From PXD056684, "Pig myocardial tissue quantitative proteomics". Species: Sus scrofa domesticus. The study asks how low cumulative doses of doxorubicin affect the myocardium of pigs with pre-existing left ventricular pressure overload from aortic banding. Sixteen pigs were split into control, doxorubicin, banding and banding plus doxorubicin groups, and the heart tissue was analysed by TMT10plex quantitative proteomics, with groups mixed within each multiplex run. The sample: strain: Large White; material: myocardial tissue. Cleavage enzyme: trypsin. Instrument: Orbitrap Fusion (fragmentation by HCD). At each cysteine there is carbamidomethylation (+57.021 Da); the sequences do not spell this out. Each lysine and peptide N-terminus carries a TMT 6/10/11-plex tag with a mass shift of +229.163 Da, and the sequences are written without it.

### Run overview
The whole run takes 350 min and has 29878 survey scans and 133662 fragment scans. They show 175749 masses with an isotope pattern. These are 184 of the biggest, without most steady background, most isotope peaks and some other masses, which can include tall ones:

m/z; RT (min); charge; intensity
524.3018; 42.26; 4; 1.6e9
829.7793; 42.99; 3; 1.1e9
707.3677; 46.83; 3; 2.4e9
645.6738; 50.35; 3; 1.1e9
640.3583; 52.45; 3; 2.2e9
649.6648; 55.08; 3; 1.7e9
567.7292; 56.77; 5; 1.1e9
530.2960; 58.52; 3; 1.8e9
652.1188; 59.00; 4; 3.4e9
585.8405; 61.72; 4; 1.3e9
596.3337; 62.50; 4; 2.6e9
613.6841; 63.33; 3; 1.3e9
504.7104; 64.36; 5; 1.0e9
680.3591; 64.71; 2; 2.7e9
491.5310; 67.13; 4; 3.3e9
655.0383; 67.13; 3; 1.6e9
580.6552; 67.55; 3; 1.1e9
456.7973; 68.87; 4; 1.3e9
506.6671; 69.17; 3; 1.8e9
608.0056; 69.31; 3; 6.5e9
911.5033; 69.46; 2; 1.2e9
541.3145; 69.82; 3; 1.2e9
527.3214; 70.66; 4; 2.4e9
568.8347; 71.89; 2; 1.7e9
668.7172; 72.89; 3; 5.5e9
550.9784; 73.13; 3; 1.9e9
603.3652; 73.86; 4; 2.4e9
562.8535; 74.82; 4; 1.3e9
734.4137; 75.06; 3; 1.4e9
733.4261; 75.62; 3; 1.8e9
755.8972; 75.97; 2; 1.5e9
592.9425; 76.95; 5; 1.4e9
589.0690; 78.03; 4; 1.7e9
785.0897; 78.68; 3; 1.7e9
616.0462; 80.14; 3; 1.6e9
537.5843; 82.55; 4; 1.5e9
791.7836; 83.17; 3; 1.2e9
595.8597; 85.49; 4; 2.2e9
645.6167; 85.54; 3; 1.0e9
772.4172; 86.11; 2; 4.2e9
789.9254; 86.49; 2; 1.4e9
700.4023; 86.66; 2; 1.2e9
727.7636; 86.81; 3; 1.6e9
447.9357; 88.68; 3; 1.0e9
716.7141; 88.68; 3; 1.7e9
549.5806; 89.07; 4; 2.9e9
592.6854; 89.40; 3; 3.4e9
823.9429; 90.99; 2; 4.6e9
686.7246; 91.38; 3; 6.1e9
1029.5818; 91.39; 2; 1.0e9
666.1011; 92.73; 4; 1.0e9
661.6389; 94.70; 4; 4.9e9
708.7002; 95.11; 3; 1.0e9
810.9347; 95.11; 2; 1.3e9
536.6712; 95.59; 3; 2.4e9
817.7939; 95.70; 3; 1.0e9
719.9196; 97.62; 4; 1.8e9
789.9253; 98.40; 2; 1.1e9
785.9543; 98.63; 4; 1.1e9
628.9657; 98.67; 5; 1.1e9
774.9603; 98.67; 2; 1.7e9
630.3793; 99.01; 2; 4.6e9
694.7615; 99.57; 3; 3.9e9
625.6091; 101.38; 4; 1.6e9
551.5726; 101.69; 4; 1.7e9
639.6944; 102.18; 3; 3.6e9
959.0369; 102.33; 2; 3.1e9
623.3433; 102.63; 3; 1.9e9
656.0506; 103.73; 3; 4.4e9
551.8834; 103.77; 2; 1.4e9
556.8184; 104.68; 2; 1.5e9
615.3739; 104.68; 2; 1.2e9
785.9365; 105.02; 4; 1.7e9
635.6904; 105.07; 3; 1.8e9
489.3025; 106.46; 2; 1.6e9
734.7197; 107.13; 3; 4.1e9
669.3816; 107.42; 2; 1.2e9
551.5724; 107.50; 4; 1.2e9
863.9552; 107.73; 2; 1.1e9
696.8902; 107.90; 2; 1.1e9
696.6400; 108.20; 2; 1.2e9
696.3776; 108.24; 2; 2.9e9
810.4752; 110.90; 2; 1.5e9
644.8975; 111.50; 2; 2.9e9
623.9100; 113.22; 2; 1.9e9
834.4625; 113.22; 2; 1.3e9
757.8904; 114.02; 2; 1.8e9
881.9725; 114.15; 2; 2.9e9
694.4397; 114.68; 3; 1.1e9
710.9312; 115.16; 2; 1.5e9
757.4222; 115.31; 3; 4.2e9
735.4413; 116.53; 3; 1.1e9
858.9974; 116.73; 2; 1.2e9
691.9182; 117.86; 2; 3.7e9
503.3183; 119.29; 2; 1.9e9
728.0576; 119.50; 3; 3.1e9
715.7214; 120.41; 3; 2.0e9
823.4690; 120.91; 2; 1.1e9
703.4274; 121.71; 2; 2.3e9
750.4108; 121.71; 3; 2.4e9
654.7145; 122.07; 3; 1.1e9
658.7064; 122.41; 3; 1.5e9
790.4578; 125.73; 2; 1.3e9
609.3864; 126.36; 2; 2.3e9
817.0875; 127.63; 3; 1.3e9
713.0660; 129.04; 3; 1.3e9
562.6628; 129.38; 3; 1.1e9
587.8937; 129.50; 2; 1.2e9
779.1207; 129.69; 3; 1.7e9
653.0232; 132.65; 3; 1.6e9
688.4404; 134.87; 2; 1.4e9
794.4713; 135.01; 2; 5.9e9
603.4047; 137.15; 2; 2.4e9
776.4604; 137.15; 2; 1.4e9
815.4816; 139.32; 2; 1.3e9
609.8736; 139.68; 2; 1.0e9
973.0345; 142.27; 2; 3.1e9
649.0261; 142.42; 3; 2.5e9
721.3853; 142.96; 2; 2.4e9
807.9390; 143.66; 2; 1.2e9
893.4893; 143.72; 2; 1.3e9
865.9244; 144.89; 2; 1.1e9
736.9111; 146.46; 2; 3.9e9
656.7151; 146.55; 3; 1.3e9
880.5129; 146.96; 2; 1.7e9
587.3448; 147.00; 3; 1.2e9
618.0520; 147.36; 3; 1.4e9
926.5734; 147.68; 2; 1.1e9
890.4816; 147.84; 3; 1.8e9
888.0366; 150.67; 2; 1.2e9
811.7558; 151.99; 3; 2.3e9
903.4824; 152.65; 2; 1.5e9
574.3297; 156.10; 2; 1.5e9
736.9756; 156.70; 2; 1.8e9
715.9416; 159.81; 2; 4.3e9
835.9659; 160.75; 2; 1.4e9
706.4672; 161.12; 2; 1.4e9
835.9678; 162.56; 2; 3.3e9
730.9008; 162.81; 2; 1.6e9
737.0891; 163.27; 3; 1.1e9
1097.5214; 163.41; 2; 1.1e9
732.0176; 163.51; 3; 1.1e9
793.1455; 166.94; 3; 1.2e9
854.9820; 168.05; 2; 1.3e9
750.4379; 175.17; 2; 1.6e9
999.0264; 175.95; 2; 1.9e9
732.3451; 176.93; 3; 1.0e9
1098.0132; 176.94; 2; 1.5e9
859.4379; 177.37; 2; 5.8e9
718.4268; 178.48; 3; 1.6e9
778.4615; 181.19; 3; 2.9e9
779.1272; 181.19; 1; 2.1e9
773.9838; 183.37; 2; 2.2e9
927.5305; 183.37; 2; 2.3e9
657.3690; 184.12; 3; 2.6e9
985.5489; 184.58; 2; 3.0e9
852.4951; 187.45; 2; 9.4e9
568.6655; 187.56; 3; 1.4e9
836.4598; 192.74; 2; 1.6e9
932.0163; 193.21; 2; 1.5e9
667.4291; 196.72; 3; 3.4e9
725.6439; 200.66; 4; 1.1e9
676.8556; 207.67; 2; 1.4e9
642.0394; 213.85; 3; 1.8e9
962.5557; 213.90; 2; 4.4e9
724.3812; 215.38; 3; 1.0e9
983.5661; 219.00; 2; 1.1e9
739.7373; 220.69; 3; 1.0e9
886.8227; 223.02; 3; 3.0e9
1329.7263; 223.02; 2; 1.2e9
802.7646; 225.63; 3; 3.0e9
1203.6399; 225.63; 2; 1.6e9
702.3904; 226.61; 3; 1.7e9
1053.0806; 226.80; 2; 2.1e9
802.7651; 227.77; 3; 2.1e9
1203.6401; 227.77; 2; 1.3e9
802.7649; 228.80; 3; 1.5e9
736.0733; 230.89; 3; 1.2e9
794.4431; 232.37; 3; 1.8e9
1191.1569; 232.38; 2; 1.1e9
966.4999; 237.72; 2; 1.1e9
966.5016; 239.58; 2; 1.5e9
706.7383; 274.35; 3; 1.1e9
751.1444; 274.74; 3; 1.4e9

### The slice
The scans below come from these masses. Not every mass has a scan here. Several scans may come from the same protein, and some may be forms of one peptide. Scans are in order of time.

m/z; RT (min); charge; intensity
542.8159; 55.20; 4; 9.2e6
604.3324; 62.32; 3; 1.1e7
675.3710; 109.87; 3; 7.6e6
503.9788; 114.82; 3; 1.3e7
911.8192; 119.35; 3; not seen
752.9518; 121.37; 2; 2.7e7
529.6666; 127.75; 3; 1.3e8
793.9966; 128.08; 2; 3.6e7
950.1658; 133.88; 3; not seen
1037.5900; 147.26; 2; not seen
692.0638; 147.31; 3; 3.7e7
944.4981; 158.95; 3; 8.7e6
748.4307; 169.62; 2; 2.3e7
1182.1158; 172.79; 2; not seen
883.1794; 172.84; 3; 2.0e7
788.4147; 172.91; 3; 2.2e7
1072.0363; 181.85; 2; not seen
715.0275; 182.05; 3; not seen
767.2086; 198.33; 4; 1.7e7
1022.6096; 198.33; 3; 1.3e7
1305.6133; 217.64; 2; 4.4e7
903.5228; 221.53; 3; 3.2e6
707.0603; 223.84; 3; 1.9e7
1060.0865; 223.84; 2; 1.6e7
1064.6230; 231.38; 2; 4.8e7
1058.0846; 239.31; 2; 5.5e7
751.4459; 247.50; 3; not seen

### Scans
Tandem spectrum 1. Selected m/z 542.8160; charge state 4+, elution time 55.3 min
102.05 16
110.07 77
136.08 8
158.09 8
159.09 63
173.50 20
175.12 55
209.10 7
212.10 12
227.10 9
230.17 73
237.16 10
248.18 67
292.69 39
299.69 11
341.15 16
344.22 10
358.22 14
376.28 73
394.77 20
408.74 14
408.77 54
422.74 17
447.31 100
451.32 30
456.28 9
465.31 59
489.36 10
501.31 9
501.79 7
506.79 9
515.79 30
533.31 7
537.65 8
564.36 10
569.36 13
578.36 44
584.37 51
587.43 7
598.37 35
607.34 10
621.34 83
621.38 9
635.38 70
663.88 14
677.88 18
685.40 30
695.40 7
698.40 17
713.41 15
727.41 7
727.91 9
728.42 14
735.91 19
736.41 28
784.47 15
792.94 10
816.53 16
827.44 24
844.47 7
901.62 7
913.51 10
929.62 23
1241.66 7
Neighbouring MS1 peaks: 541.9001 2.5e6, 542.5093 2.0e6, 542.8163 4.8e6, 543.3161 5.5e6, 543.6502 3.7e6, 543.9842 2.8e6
Peptide: KTQIPENWEHAK
ID confidence: high, 99%
Alternative assignments: none in contention
From: Dystrophin (DMD, Q5GN48)
Peak labels:
447.31,y2
110.07,imm. H
230.17,intact tag
376.28,y1
635.38,b7++
159.09,imm. W
465.31,b4++
408.77,b3++
584.37,y3
578.36,b6++
292.69,y3++
929.62,b4
341.15,PEN internal
816.53,b3
102.05,imm. E
713.41,y4
728.42,b8++
569.36,b6-H2O++
792.94,b9++
227.10,PE internal
209.10,HA internal
901.62,a4
695.40,y4-H2O
587.43,b1

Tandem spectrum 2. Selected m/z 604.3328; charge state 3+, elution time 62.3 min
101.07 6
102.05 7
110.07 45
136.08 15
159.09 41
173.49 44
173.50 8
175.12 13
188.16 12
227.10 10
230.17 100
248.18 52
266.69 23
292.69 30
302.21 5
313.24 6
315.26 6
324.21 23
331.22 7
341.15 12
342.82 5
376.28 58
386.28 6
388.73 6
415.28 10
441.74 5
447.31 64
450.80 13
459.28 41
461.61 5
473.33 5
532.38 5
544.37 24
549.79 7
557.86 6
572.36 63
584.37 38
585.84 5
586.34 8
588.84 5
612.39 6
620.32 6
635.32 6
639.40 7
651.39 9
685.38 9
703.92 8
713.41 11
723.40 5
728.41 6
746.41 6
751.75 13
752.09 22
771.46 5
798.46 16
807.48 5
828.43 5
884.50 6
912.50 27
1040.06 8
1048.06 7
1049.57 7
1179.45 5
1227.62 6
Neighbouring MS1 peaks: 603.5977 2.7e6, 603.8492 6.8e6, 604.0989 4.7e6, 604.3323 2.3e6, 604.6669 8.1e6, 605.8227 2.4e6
Compared with scan 1, this peptide measures about 357.26 Da lighter. The peaks in common include that scan's y1, y2, y3, y3++ and y4. Shifted by that mass: that scan's b3 to 459.28 (b2 here), b4 to 572.36 (b3 here).
Peptide: TQIPENWEHAK
ID confidence: high, 99%
Alternative assignments: none in contention
From: Dystrophin (DMD, Q5GN48)
Peak labels:
230.17,intact tag
447.31,y2
572.36,b3
376.28,y1
110.07,imm. H
459.28,b2
159.09,imm. W
584.37,y3
292.69,y3++
912.50,b6
544.37,a3
798.46,b5
341.15,PEN internal
713.41,y4
227.10,PE internal
331.22,b1
102.05,imm. E
884.50,a6
1227.62,b8
101.07,imm. Q
620.32,y8++
441.74,y5-NH3++

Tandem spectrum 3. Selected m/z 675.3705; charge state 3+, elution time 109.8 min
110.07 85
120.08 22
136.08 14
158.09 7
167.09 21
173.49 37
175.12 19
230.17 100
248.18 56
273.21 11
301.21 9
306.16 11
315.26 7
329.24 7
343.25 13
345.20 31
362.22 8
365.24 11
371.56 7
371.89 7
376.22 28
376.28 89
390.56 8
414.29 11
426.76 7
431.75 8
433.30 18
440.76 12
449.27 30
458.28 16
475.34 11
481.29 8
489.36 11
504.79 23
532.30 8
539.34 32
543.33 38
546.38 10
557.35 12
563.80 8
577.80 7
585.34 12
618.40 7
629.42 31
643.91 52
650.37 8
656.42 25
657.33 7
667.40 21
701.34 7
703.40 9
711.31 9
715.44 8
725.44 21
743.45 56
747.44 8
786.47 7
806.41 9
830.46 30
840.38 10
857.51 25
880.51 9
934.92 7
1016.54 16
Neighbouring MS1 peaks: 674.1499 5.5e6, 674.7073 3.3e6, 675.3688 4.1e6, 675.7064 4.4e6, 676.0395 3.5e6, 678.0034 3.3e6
Peptide: ALEISHQWYQYK
ID confidence: high, 99%
Alternative assignments: none in contention
From: Dystrophin (DMD, Q5GN48)
Peak labels:
230.17,intact tag
376.28,y1
110.07,imm. H
743.45,b5
543.33,b3
539.34,y2
830.46,y4
656.42,b4
504.79,b7++
667.40,y3
725.44,b5-H2O
1016.54,y5
136.08,imm. Y
440.76,b6++
414.29,b2
273.21,a1
880.51,b6
301.21,b1
650.37,y3-NH3
431.75,b6-H2O++

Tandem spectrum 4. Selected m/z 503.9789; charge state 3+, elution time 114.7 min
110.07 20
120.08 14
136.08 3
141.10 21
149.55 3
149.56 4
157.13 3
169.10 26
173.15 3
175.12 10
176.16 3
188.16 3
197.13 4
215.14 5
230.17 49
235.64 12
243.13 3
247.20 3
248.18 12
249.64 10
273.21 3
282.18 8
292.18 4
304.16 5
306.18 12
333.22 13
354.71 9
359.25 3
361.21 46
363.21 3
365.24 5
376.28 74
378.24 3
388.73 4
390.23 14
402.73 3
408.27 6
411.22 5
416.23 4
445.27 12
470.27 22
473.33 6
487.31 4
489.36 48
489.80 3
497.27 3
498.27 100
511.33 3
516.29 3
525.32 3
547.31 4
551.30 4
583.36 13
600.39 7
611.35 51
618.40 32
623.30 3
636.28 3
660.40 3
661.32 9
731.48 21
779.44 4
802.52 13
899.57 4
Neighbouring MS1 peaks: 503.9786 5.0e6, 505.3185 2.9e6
Peptide: MHLPALEIK
ID confidence: high, 99%
Alternative assignments: none in contention
From: Dystrophin (DMD, Q5GN48)
Peak labels:
498.27,b2
376.28,y1
611.35,b3
230.17,intact tag
489.36,y2
361.21,b1
618.40,y3
169.10,PA internal
470.27,a2
141.10,PA-CO internal
731.48,y4
110.07,imm. H
390.23,b5++
333.22,a1
802.52,y5
583.36,a3
306.18,b3++
249.64,b2++
354.71,b4++
282.18,LPA internal
600.39,y3-H2O
215.14,LE-CO internal
411.22,PALE internal
899.57,y6
779.44,b5
359.25,y1-NH3
243.13,LE internal

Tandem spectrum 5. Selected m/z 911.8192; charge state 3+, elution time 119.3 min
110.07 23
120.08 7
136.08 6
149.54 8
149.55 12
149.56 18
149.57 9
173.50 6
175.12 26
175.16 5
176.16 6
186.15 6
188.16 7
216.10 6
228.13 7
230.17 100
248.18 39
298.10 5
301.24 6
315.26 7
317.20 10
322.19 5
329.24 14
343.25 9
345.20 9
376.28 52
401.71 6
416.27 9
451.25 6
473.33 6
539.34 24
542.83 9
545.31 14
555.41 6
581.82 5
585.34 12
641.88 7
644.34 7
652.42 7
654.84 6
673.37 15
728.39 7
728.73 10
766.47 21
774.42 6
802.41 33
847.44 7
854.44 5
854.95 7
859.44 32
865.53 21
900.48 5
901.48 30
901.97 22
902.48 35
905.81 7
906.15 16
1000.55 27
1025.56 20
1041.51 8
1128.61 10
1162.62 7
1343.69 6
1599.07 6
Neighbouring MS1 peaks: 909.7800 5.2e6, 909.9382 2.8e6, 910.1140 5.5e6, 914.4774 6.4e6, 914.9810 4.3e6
Peptide: SVEQEVVQSQLNHCVNLYK selected as M+1
ID confidence: high, 98%
Alternative assignments: none in contention
From: Dystrophin (DMD, Q5GN48)
Peak labels:
230.17,intact tag
376.28,y1
802.41,b5
901.48,b6
1000.55,b7
539.34,y2
110.07,imm. H
766.47,y4
865.53,y5
1025.56,y6
906.15,precursor-NH3+++ M+1
673.37,b4
545.31,b3
1128.61,b8
317.20,b1
416.27,b2
1162.62,y7
652.42,y3
905.81,precursor-NH3+++
854.95,b13++ M+1
1343.69,b10
774.42,a5
136.08,imm. Y
581.82,y7++
854.44,b13++

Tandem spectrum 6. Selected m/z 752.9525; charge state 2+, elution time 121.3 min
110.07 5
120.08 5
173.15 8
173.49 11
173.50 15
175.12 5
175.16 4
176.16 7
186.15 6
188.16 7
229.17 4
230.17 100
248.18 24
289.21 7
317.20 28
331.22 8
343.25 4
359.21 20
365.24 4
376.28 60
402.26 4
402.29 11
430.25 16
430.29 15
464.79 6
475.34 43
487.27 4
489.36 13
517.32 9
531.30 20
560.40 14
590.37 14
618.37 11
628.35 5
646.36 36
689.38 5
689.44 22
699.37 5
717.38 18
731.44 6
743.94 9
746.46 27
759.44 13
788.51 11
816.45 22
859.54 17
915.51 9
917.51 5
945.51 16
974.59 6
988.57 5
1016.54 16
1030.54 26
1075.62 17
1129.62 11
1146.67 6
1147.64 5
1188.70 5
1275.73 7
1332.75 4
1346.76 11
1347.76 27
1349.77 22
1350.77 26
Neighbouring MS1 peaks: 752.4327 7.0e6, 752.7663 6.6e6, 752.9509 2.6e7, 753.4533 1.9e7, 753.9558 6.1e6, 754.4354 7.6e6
Peptide: SISEIGEALK
ID confidence: high, 99%
Alternative assignments: none in contention
From: Dystrophin (DMD, Q5GN48)
Peak labels:
230.17,intact tag
376.28,y1
646.36,b4
317.20,b1
746.46,y5
689.44,y4
1075.62,y8
859.54,y6
1016.54,b8
945.51,b7
430.29,b2
560.40,y3
759.44,b5
489.36,y2
402.29,a2
618.37,a4
1129.62,b9
517.32,b3
743.94,precursor-H2O++
289.21,a1
731.44,a5
917.51,a7
628.35,b4-H2O
1188.70,y9
Probably co-isolated: EATWVVDVK (2+), giving b2 430.25, y2 475.34, b3 531.30, y3 590.37, b4 717.38, y5 788.51, b5 816.45, b6 915.51, y6 974.59, b7 1030.54, y8 1146.67

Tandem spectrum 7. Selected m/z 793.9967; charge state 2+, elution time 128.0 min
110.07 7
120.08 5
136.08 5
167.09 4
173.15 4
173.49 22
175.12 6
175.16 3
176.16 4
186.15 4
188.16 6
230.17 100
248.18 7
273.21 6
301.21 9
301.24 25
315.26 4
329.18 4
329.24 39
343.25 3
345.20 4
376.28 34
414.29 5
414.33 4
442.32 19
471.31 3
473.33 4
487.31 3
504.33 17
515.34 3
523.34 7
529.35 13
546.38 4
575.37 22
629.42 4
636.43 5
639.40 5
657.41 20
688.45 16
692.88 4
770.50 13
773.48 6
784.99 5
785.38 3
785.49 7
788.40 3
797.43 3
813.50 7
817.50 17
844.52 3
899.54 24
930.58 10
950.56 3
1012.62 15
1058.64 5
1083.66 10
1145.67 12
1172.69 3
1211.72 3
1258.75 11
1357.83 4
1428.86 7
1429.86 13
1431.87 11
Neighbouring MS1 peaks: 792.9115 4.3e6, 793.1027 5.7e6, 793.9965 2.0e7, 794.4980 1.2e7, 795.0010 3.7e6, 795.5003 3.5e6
Peptide: VLSQIELAQK
ID confidence: high, 99%
Alternative assignments: none in contention
From: Dystrophin (DMD, Q5GN48)
Peak labels:
230.17,intact tag
329.24,b1
376.28,y1
301.24,a1
899.54,b6
575.37,y3
657.41,b4
442.32,b2
817.50,y5
504.33,y2
688.45,y4
1012.62,b7
770.50,b5
529.35,b3
1145.67,y8
1258.75,y9
930.58,y6
1083.66,b8
785.49,precursor-NH3++
784.99,precursor-H2O++
639.40,b4-H2O
1058.64,y7
329.18,LSQ internal
629.42,a4
414.33,a2
487.31,y2-NH3
1211.72,b9
Probably co-isolated: ALTGGIAHLFK (2+), giving b2 414.29, b3 515.34, y2 523.34, y3 636.43, y4 773.48, b7 813.50, y5 844.52, b8 950.56, y9 1172.69

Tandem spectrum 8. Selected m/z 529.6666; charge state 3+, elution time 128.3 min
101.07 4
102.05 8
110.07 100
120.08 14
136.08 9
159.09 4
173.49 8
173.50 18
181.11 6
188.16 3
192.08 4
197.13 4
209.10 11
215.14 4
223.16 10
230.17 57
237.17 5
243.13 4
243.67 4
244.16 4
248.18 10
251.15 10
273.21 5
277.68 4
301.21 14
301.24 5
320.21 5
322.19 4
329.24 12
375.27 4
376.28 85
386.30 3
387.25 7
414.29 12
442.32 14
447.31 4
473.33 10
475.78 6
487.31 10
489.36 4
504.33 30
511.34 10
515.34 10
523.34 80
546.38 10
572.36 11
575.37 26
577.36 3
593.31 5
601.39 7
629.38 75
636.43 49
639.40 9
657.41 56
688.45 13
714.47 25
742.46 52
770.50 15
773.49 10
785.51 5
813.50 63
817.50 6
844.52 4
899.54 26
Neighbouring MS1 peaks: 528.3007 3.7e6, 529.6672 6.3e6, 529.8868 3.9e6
The same neutral mass as scan 7, in a different charge state and at about the same time. Shared peaks include that scan's b4, b5, b6, y1, y2, y3, y4 and y5.
Peptide: VLSQIELAQK
ID confidence: high, 99%
Alternative assignments: none in contention
From: Dystrophin (DMD, Q5GN48)
Peak labels:
376.28,y1
230.17,intact tag
657.41,b4
504.33,y2
899.54,b6
575.37,y3
770.50,b5
442.32,b2
688.45,y4
329.24,b1
511.34,b3-H2O
487.31,y2-NH3
639.40,b4-H2O
102.05,imm. E
817.50,y5
301.24,a1
244.16,y2-NH3++
101.07,imm. Q
Probably co-isolated: ALTGGIAHLFK (3+), giving b2 414.29, b3 515.34, y2 523.34, b4 572.36, b5 629.38, y3 636.43, b6 742.46, y4 773.49, b7 813.50, y5 844.52

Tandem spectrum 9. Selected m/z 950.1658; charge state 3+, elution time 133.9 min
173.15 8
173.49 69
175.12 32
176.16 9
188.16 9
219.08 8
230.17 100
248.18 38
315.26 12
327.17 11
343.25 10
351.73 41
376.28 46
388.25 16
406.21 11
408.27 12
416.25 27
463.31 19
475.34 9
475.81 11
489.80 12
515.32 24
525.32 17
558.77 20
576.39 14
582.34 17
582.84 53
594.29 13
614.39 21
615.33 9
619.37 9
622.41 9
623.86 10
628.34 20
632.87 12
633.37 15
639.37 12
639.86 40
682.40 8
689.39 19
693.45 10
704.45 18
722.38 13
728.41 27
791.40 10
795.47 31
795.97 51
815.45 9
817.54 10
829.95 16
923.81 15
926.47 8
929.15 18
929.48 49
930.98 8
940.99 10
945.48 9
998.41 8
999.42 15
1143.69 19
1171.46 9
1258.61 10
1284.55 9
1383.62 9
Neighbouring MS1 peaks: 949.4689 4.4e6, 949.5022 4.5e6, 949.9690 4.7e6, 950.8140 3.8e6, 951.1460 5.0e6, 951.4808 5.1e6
Peptide: QAEGLSEDGAAM[Oxidation]AVEPTQIQLSK selected as M+1
ID confidence: fairly high, 90%
Alternative assignments: none in contention
From: Dystrophin (DMD, Q5GN48)
Peak labels:
230.17,intact tag
376.28,y1
728.41,b5
463.31,y2
1143.69,y8
704.45,y4
576.39,y3
1258.61,b11
817.54,y5
615.33,b4
815.45,b6
926.47,b7-H2O

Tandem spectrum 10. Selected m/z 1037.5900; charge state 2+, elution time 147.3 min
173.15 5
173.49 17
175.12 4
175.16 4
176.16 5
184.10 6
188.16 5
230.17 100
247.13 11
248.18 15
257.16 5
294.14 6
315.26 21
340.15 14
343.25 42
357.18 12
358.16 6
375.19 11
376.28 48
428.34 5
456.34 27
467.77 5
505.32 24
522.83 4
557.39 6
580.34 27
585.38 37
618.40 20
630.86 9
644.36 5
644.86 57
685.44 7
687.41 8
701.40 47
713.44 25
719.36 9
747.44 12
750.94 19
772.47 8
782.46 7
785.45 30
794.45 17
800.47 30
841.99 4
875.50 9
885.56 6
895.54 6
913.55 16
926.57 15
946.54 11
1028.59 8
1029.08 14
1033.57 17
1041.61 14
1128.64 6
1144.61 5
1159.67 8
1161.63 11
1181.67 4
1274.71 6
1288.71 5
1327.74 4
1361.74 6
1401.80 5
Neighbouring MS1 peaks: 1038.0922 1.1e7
Peptide: LLEQSIQSAQEIEK
ID confidence: high, 99%
Alternative assignments: none in contention
From: Dystrophin (DMD, Q5GN48)
Peak labels:
230.17,intact tag
376.28,y1
343.25,b1
585.38,b3
800.47,b5
456.34,b2
713.44,b4
505.32,y2
315.26,a1
618.40,y3
1033.57,y7
913.55,b6
1041.61,b7
1029.08,precursor-NH3++
747.44,y4
946.54,y6
1161.63,y8
875.50,y5
1028.59,precursor-H2O++
772.47,a5
782.46,b5-H2O
685.44,a4
1361.74,y10
557.39,a3
1274.71,y9
885.56,a6
1128.64,b8
895.54,b6-H2O
428.34,a2
1144.61,y8-NH3
1181.67,b9-H2O
1327.74,b10

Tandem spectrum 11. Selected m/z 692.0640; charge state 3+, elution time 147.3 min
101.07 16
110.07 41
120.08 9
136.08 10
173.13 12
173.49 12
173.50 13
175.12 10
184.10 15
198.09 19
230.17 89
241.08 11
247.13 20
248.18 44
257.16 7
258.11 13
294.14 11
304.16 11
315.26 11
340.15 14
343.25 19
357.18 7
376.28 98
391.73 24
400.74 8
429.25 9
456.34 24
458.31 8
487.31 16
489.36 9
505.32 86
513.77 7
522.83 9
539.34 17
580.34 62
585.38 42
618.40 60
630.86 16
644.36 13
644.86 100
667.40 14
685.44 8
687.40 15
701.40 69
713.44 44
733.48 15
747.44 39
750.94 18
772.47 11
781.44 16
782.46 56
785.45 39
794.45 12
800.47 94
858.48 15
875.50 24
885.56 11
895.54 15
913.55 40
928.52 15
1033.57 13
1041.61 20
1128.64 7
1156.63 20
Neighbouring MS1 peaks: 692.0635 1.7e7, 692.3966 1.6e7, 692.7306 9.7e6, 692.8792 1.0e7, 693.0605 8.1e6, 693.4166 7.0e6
Same neutral mass as scan 10, in a different charge state and at about the same time. Shared peaks include that scan's b7, b8, y1, y2, y3, y4, y5 and y7.
Peptide: LLEQSIQSAQEIEK
ID confidence: high, 99%
Alternative assignments: none in contention
From: Dystrophin (DMD, Q5GN48)
Peak labels:
376.28,y1
800.47,b5
230.17,intact tag
505.32,y2
618.40,y3
782.46,b5-H2O
713.44,b4
585.38,b3
913.55,b6
747.44,y4
875.50,y5
456.34,b2
1041.61,b7
343.25,b1
101.07,imm. Q
487.31,y2-H2O
895.54,b6-H2O
858.48,y5-NH3
1033.57,y7
258.11,EQ internal
772.47,a5
885.56,a6
315.26,a1
429.25,y5-H2O++
685.44,a4
1128.64,b8

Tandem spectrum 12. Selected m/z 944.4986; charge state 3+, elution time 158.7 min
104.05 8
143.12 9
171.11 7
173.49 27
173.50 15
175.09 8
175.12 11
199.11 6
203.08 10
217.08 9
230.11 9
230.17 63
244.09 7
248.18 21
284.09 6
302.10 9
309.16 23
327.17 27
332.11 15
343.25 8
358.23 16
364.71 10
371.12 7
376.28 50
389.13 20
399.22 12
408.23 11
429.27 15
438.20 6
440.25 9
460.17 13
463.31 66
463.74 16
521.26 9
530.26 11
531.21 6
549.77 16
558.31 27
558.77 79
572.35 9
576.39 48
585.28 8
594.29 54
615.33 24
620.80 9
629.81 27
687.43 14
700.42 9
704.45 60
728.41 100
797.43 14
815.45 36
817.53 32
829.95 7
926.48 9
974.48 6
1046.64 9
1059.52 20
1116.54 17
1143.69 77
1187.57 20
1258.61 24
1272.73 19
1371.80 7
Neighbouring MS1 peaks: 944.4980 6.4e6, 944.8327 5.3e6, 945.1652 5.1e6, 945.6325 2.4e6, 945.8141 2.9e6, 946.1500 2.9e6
Peptide: QAEGLSEDGAAMAVEPTQIQLSK
ID confidence: high, 99%
Alternative assignments: none in contention
From: Dystrophin (DMD, Q5GN48)
Peak labels:
728.41,b5
1143.69,y8
463.31,y2
230.17,intact tag
704.45,y4
376.28,y1
576.39,y3
815.45,b6
817.53,y5
327.17,PTQ internal
558.31,b3
615.33,b4
1258.61,b11
309.16,PTQ-H2O internal
389.13,SEDG internal
1059.52,b8
1187.57,b10
1272.73,y9
1116.54,b9
358.23,b1
429.27,b2
332.11,SED internal
797.43,b6-H2O
687.43,y4-NH3
203.08,AM internal
926.48,b7-H2O
217.08,SE internal
700.42,a5
230.11,TQ internal
143.12,GL-CO internal
1046.64,y7
440.25,PTQI internal
572.35,y8++
302.10,EDG internal
175.09,AM-CO internal
104.05,imm. M
1371.80,y10
171.11,GL internal
244.09,DGA internal
199.11,PT internal
284.09,EDG-H2O internal

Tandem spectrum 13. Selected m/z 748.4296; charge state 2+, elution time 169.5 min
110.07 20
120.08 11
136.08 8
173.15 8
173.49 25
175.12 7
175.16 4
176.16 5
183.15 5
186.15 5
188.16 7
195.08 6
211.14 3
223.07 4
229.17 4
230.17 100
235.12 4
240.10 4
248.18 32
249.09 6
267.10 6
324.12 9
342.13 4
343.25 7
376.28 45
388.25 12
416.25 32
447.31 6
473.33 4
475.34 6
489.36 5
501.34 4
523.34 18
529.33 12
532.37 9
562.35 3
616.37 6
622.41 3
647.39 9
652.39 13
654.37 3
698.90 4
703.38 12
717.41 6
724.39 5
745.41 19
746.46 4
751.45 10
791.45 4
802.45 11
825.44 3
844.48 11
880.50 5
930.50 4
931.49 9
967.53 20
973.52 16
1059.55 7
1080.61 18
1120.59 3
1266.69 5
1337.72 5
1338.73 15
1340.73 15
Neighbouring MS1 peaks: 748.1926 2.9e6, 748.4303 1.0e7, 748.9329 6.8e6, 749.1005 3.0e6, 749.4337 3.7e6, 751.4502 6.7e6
Peptide: WLSEVEFK
ID confidence: high, 99%
Alternative assignments: none in contention
From: Dystrophin (DMD, Q5GN48)
Peak labels:
230.17,intact tag
376.28,y1
416.25,b1
967.53,y6
745.41,b4
523.34,y2
1080.61,y7
973.52,b6
652.39,y3
529.33,b2
388.25,a1
844.48,b5
120.08,imm. F
751.45,y4
717.41,a4
616.37,b3
880.50,y5
501.34,a2
1120.59,b7

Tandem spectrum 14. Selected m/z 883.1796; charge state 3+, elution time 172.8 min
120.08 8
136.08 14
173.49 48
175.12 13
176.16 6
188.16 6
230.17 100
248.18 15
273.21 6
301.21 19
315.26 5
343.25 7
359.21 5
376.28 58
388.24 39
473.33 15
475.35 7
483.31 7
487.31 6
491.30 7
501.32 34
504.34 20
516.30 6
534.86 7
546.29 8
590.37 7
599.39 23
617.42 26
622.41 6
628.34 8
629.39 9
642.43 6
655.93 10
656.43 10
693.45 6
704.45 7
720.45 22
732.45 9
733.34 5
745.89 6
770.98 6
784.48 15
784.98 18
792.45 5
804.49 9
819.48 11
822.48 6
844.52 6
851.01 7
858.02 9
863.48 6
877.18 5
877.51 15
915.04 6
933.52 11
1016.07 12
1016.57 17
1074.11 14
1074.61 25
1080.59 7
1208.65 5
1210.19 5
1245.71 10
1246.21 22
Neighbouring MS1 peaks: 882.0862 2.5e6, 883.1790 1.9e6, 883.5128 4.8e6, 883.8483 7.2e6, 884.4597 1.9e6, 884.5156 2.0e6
Peptide: ASIPLKELEQFNSDIQK
ID confidence: high, 99%
Alternative assignments: none in contention
From: Dystrophin (DMD, Q5GN48)
Peak labels:
230.17,intact tag
376.28,y1
388.24,b2
501.32,b3
617.42,y3
1074.61,y14++ M+1
599.39,b7++
720.45,b9++
504.34,y2
301.21,b1
784.98,b10++ M+1
1016.57,b14++ M+1
473.33,a3
784.48,b10++
877.51,precursor-NH3+++
1074.11,y14++
1016.07,b14++
933.52,y6
819.48,y5
656.43,b8++ M+1
655.93,b8++
732.45,y4
858.02,b11++
120.08,imm. F
483.31,b3-H2O
590.37,b7-H2O++
1080.59,y7
534.86,b6++
915.04,b12++
487.31,y2-NH3
273.21,a1
693.45,b5-H2O
1208.65,y8
877.18,precursor-H2O+++

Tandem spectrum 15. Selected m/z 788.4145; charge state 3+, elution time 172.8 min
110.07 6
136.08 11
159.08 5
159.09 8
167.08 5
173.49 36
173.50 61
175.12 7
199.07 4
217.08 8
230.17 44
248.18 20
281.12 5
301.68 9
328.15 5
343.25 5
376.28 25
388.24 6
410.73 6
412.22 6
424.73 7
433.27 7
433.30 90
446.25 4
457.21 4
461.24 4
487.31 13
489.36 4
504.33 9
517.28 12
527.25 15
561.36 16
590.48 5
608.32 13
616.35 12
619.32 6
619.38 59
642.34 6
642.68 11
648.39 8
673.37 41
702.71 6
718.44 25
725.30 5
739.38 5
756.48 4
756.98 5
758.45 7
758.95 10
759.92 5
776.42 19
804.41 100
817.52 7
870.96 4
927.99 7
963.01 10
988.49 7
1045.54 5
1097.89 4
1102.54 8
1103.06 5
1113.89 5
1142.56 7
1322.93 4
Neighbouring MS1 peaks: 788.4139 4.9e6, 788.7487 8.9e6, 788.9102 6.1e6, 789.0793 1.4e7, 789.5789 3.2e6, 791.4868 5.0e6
Peptide: SAVEGMPSNLDSEVVWGK
ID confidence: high, 99%
Alternative assignments: none in contention
From: Dystrophin (DMD, Q5GN48)
Peak labels:
804.41,b6
433.30,y2
619.38,y3
230.17,intact tag
673.37,b5
718.44,y4
376.28,y1
776.42,a6
527.25,PSNLD internal
487.31,b3
616.35,b4
301.68,y3-NH3++
217.08,SE internal
159.09,imm. W
1102.54,b9
817.52,y5
988.49,b8
412.22,PSNL internal
388.24,b2
199.07,SE-H2O internal

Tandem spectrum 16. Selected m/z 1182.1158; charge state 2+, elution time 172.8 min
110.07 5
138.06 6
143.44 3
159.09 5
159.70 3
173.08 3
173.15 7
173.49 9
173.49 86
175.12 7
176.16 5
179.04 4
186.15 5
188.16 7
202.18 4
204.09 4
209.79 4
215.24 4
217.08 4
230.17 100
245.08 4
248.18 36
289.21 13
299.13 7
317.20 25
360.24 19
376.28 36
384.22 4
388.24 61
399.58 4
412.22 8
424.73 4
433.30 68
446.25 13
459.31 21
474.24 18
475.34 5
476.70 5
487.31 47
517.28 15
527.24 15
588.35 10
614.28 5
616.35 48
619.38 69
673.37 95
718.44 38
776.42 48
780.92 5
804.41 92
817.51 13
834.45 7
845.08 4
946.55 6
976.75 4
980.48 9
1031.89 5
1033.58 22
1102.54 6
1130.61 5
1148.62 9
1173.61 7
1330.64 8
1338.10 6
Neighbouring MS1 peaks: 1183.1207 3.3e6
Same neutral mass as scan 15, in a different charge state and at about the same time. The peaks in common include scan 15's b5, b6, b9, y1, y2, y3, y4 and y5.
Peptide: SAVEGMPSNLDSEVVWGK
ID confidence: high, 99%
Alternative assignments: none in contention
From: Dystrophin (DMD, Q5GN48)
Peak labels:
230.17,intact tag
673.37,b5
804.41,b6
619.38,y3
433.30,y2
388.24,b2
616.35,b4
776.42,a6
487.31,b3
718.44,y4
376.28,y1
317.20,b1
1033.58,y7
459.31,a3
360.24,a2
527.24,PSNLD internal
289.21,a1
817.51,y5
588.35,a4
1148.62,y8
412.22,PSNL internal
1330.64,b11
299.13,PSN internal
1173.61,precursor-NH3++
946.55,y6
1102.54,b9
1130.61,y8-H2O
614.28,PSNLDS internal
159.09,imm. W
217.08,SE internal

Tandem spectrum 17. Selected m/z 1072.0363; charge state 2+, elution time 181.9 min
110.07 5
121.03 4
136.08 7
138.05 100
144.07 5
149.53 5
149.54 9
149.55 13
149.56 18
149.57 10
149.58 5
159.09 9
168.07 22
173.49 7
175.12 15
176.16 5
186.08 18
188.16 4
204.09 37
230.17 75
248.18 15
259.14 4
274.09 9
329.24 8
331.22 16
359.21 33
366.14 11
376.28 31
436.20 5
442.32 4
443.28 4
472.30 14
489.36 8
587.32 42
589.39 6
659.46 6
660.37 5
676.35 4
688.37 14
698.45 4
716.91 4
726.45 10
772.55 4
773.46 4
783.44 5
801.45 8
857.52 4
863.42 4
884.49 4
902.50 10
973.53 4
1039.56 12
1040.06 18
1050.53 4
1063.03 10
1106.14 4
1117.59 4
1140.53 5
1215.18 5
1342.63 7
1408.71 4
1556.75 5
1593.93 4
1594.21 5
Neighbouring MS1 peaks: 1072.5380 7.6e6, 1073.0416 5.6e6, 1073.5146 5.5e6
Peptide: ELDTLTTNYQWLCTR
ID confidence: high, 99%
Alternative assignments: none in contention
From: Dystrophin (DMD, Q5GN48)
Peak labels:
230.17,intact tag
587.32,b3
359.21,b1
331.22,a1
175.12,y1
688.37,b4
472.30,b2
1063.03,precursor-H2O++
902.50,b6
159.09,imm. W
801.45,b5
136.08,imm. Y
1342.63,y10
436.20,y3
1556.75,y12
783.44,b5-H2O
1140.53,y8
660.37,a4
863.42,y6
884.49,b6-H2O
1117.59,b8
1408.71,b10
773.46,a5
259.14,y2-NH3

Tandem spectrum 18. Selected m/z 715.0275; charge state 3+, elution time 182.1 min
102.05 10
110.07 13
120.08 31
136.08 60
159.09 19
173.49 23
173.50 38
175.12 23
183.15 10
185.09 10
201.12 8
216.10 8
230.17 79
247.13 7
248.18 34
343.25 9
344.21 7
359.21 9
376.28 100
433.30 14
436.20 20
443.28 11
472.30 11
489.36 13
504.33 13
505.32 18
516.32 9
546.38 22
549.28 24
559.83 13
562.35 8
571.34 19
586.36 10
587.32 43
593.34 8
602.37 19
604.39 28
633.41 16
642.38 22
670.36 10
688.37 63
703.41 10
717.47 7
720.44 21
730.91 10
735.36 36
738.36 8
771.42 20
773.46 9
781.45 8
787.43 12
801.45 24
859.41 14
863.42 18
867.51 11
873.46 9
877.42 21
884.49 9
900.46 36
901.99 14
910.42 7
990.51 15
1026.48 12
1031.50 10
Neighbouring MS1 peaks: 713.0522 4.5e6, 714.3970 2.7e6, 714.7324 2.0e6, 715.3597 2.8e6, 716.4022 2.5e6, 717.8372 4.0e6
The same neutral mass as scan 17, at another charge and at about the same time. Recurring here: scan 17's b1, b2, b3, b4, b5, y1, y3 and y6.
Peptide: ELDTLTTNYQWLCTR
ID confidence: high, 99%
Alternative assignments: none in contention
From: Dystrophin (DMD, Q5GN48)
Peak labels:
230.17,intact tag
688.37,b4
136.08,imm. Y
587.32,b3
735.36,y5
801.45,b5
549.28,y4
175.12,y1
436.20,y3
159.09,imm. W
863.42,y6
1026.48,y7
472.30,b2
102.05,imm. E
670.36,b4-H2O
884.49,b6-H2O
773.46,a5
359.21,b1

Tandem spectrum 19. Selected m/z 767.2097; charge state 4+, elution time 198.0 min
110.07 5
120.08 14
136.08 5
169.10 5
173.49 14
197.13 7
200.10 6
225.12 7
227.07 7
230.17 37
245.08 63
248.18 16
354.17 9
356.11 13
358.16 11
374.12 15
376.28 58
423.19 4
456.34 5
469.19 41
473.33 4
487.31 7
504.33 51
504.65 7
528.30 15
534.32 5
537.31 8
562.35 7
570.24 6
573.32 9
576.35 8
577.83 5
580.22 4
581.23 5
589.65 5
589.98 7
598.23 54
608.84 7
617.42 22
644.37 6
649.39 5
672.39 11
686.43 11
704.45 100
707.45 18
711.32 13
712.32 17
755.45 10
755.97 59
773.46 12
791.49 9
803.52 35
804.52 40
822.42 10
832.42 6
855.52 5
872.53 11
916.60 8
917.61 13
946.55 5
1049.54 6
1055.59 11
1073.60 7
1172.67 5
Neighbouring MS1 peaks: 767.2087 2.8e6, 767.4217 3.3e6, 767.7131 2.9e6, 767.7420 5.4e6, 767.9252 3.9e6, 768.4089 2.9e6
Peptide: LLTESVNSVIAQAPPAAQEALKK
ID confidence: high, 99%
Alternative assignments: none in contention
From: Dystrophin (DMD, Q5GN48)
Peak labels:
755.97,y10++
376.28,y1
230.17,intact tag
707.45,y9++
773.46,b5
872.53,b6
1055.59,b8-H2O
686.43,b4
755.45,b5-H2O
791.49,y11++
1073.60,b8
1172.67,b9
855.52,y12++
456.34,b2

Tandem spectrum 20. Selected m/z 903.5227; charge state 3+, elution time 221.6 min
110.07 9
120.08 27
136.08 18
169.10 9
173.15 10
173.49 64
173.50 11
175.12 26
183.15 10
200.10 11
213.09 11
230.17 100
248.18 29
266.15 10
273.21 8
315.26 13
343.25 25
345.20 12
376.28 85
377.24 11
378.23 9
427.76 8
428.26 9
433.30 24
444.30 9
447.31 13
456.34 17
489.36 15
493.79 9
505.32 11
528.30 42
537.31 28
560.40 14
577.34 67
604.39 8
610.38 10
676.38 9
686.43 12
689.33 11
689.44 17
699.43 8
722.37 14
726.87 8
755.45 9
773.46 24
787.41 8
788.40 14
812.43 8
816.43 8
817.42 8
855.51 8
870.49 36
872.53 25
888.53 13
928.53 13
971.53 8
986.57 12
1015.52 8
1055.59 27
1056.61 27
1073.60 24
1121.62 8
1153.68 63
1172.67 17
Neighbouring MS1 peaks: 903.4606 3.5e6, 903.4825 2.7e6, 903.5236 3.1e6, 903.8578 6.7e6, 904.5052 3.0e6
Against scan 19, the neutral mass is about 357.26 Da lighter. The peaks in common include that scan's b2, b4, b5, b6, b8, b9 and y1. Shifted by that mass, divided by the ion's charge: that scan's y10++ to 577.34 (y9++ here).
Peptide: LLTESVNSVIAQAPPAAQEALK
ID confidence: high, 99%
Alternative assignments: none in contention
From: Dystrophin (DMD, Q5GN48)
Peak labels:
230.17,intact tag
376.28,y1
577.34,y9++
1153.68,y9
1055.59,b8-H2O
343.25,b1
872.53,b6
1073.60,b8
773.46,b5
456.34,b2
1172.67,b9
689.44,y4
489.36,y2
560.40,y3
315.26,a1
888.53,y6
986.57,b7
686.43,b4
200.10,AQ internal
266.15,APP internal
169.10,AP internal
755.45,b5-H2O

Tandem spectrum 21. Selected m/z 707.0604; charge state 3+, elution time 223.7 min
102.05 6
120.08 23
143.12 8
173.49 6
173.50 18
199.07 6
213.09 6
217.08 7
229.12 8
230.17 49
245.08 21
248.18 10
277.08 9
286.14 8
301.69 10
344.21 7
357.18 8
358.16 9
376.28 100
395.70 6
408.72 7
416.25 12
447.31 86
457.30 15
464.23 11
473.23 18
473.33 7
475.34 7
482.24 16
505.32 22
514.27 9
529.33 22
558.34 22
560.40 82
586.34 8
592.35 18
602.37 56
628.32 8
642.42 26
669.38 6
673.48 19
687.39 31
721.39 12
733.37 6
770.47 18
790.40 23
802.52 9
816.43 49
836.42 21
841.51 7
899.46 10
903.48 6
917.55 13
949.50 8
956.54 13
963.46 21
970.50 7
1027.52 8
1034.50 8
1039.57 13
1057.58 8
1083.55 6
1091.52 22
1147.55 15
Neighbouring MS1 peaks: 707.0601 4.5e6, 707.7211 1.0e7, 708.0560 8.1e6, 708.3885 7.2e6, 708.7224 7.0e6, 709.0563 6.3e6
Peptide: WIIQADTLLDESEK
ID confidence: high, 99%
Alternative assignments: none in contention
From: Dystrophin (DMD, Q5GN48)
Peak labels:
376.28,y1
230.17,intact tag
642.42,b3
505.32,y2
529.33,b2
836.42,y5
592.35,y3
770.47,b4
956.54,b6
1039.57,b7-H2O
721.39,y4
416.25,b1
358.16,LDE internal
1057.58,b7
949.50,y6
841.51,b5
102.05,imm. E
Probably co-isolated: NLTEEM[Oxidation]AGLDEIIAK (3+), giving y2 447.31, b2 457.30, b3 558.34, y3 560.40, y4 673.48, b4 687.39, y5 802.52, b5 816.43, y6 917.55, b6 963.46, b7 1034.50, b8 1091.52

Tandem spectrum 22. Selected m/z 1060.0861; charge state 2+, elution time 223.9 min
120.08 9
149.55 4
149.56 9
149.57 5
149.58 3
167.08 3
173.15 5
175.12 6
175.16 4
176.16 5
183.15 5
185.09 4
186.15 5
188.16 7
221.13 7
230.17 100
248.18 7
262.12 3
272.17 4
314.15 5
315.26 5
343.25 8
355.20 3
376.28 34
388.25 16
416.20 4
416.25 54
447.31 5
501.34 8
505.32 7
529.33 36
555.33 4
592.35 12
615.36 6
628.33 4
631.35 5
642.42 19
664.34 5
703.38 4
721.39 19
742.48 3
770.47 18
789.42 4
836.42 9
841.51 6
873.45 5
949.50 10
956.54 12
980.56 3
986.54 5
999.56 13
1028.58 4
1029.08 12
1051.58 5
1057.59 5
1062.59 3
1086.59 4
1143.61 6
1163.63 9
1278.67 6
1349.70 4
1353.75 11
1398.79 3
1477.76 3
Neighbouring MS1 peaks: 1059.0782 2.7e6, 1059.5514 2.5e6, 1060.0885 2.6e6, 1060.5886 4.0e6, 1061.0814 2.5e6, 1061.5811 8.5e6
The same neutral mass as scan 21, in a different charge state and at about the same time. The peaks in common include scan 21's b6, b7, y1, y2, y3, y4, y5 and y6.
Peptide: WIIQADTLLDESEK
ID confidence: high, 99%
Alternative assignments: none in contention
From: Dystrophin (DMD, Q5GN48)
Peak labels:
230.17,intact tag
416.25,b1
529.33,b2
376.28,y1
721.39,y4
642.42,b3
770.47,b4
388.25,a1
956.54,b6
592.35,y3
949.50,y6
1163.63,y8
836.42,y5
501.34,a2
505.32,y2
1278.67,y9
841.51,b5
1051.58,precursor-NH3++
1057.59,b7
1349.70,y10
703.38,y4-H2O
1062.59,y7
742.48,a4
1477.76,y11
1398.79,b10

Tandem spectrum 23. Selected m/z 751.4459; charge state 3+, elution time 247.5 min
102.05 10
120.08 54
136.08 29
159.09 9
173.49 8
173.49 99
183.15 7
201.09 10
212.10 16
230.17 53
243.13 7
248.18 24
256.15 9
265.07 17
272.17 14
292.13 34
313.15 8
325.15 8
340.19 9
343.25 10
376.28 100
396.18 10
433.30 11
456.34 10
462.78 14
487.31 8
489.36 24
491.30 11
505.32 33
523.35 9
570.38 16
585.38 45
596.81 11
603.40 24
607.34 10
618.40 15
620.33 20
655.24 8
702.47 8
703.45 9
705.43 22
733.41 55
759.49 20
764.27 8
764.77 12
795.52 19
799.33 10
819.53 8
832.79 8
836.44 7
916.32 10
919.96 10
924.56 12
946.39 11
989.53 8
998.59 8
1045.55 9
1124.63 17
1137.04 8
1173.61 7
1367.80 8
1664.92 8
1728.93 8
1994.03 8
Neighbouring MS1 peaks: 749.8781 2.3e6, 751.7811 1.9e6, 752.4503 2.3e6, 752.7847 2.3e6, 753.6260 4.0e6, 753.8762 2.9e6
Peptide: LLEPLEAEIQQGVNLK
ID confidence: high, 99%
Alternative assignments: none in contention
From: Dystrophin (DMD, Q5GN48)
Peak labels:
376.28,y1
230.17,intact tag
585.38,b3
603.40,y3
489.36,y2
759.49,y5
795.52,b5
1124.63,b8
924.56,b6
456.34,b2
102.05,imm. E
343.25,b1
340.19,LEP internal
702.47,y4
998.59,y7-NH3

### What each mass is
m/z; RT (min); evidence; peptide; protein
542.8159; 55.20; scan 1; KTQIPENWEHAK; DMD
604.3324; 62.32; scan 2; TQIPENWEHAK; DMD
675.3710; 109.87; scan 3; ALEISHQWYQYK; DMD
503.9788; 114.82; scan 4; MHLPALEIK; DMD
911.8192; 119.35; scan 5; SVEQEVVQSQLNHCVNLYK selected as M+1; DMD
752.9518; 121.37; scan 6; SISEIGEALK; DMD
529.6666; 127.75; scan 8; VLSQIELAQK; DMD
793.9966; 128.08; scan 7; VLSQIELAQK; DMD
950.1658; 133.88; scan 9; QAEGLSEDGAAM[Oxidation]AVEPTQIQLSK selected as M+1; DMD
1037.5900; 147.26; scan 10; LLEQSIQSAQEIEK; DMD
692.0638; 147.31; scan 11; LLEQSIQSAQEIEK; DMD
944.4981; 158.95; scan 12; QAEGLSEDGAAMAVEPTQIQLSK; DMD
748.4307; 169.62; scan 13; WLSEVEFK; DMD
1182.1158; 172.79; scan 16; SAVEGMPSNLDSEVVWGK; DMD
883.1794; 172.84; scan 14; ASIPLKELEQFNSDIQK; DMD
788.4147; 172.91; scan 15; SAVEGMPSNLDSEVVWGK; DMD
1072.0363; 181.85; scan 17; ELDTLTTNYQWLCTR; DMD
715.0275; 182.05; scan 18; ELDTLTTNYQWLCTR; DMD
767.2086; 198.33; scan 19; LLTESVNSVIAQAPPAAQEALKK; DMD
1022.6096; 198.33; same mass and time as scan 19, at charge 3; LLTESVNSVIAQAPPAAQEALKK; DMD
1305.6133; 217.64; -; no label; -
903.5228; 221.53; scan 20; LLTESVNSVIAQAPPAAQEALK; DMD
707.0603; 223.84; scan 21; WIIQADTLLDESEK; DMD
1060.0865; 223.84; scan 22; WIIQADTLLDESEK; DMD
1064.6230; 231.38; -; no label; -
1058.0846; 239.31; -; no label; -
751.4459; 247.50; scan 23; LLEPLEAEIQQGVNLK; DMD

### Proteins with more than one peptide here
- Scans 1, 2, 3, 4, 5, 6, 7, 8, 9, 10, 11, 12, 13, 14, 15, 16, 17, 18, 19, 20, 21, 22 and 23: 17 peptides of Dystrophin (DMD, Q5GN48). These scans cover residues 1212-1249, 1277-1284, 1360-1373, 1436-1445, 1479-1506, 1594-1611, 1626-1635, 1690-1703, 1772-1804, 1868-1879, 1928-1950 and 2125-2136 of its 3674 residues.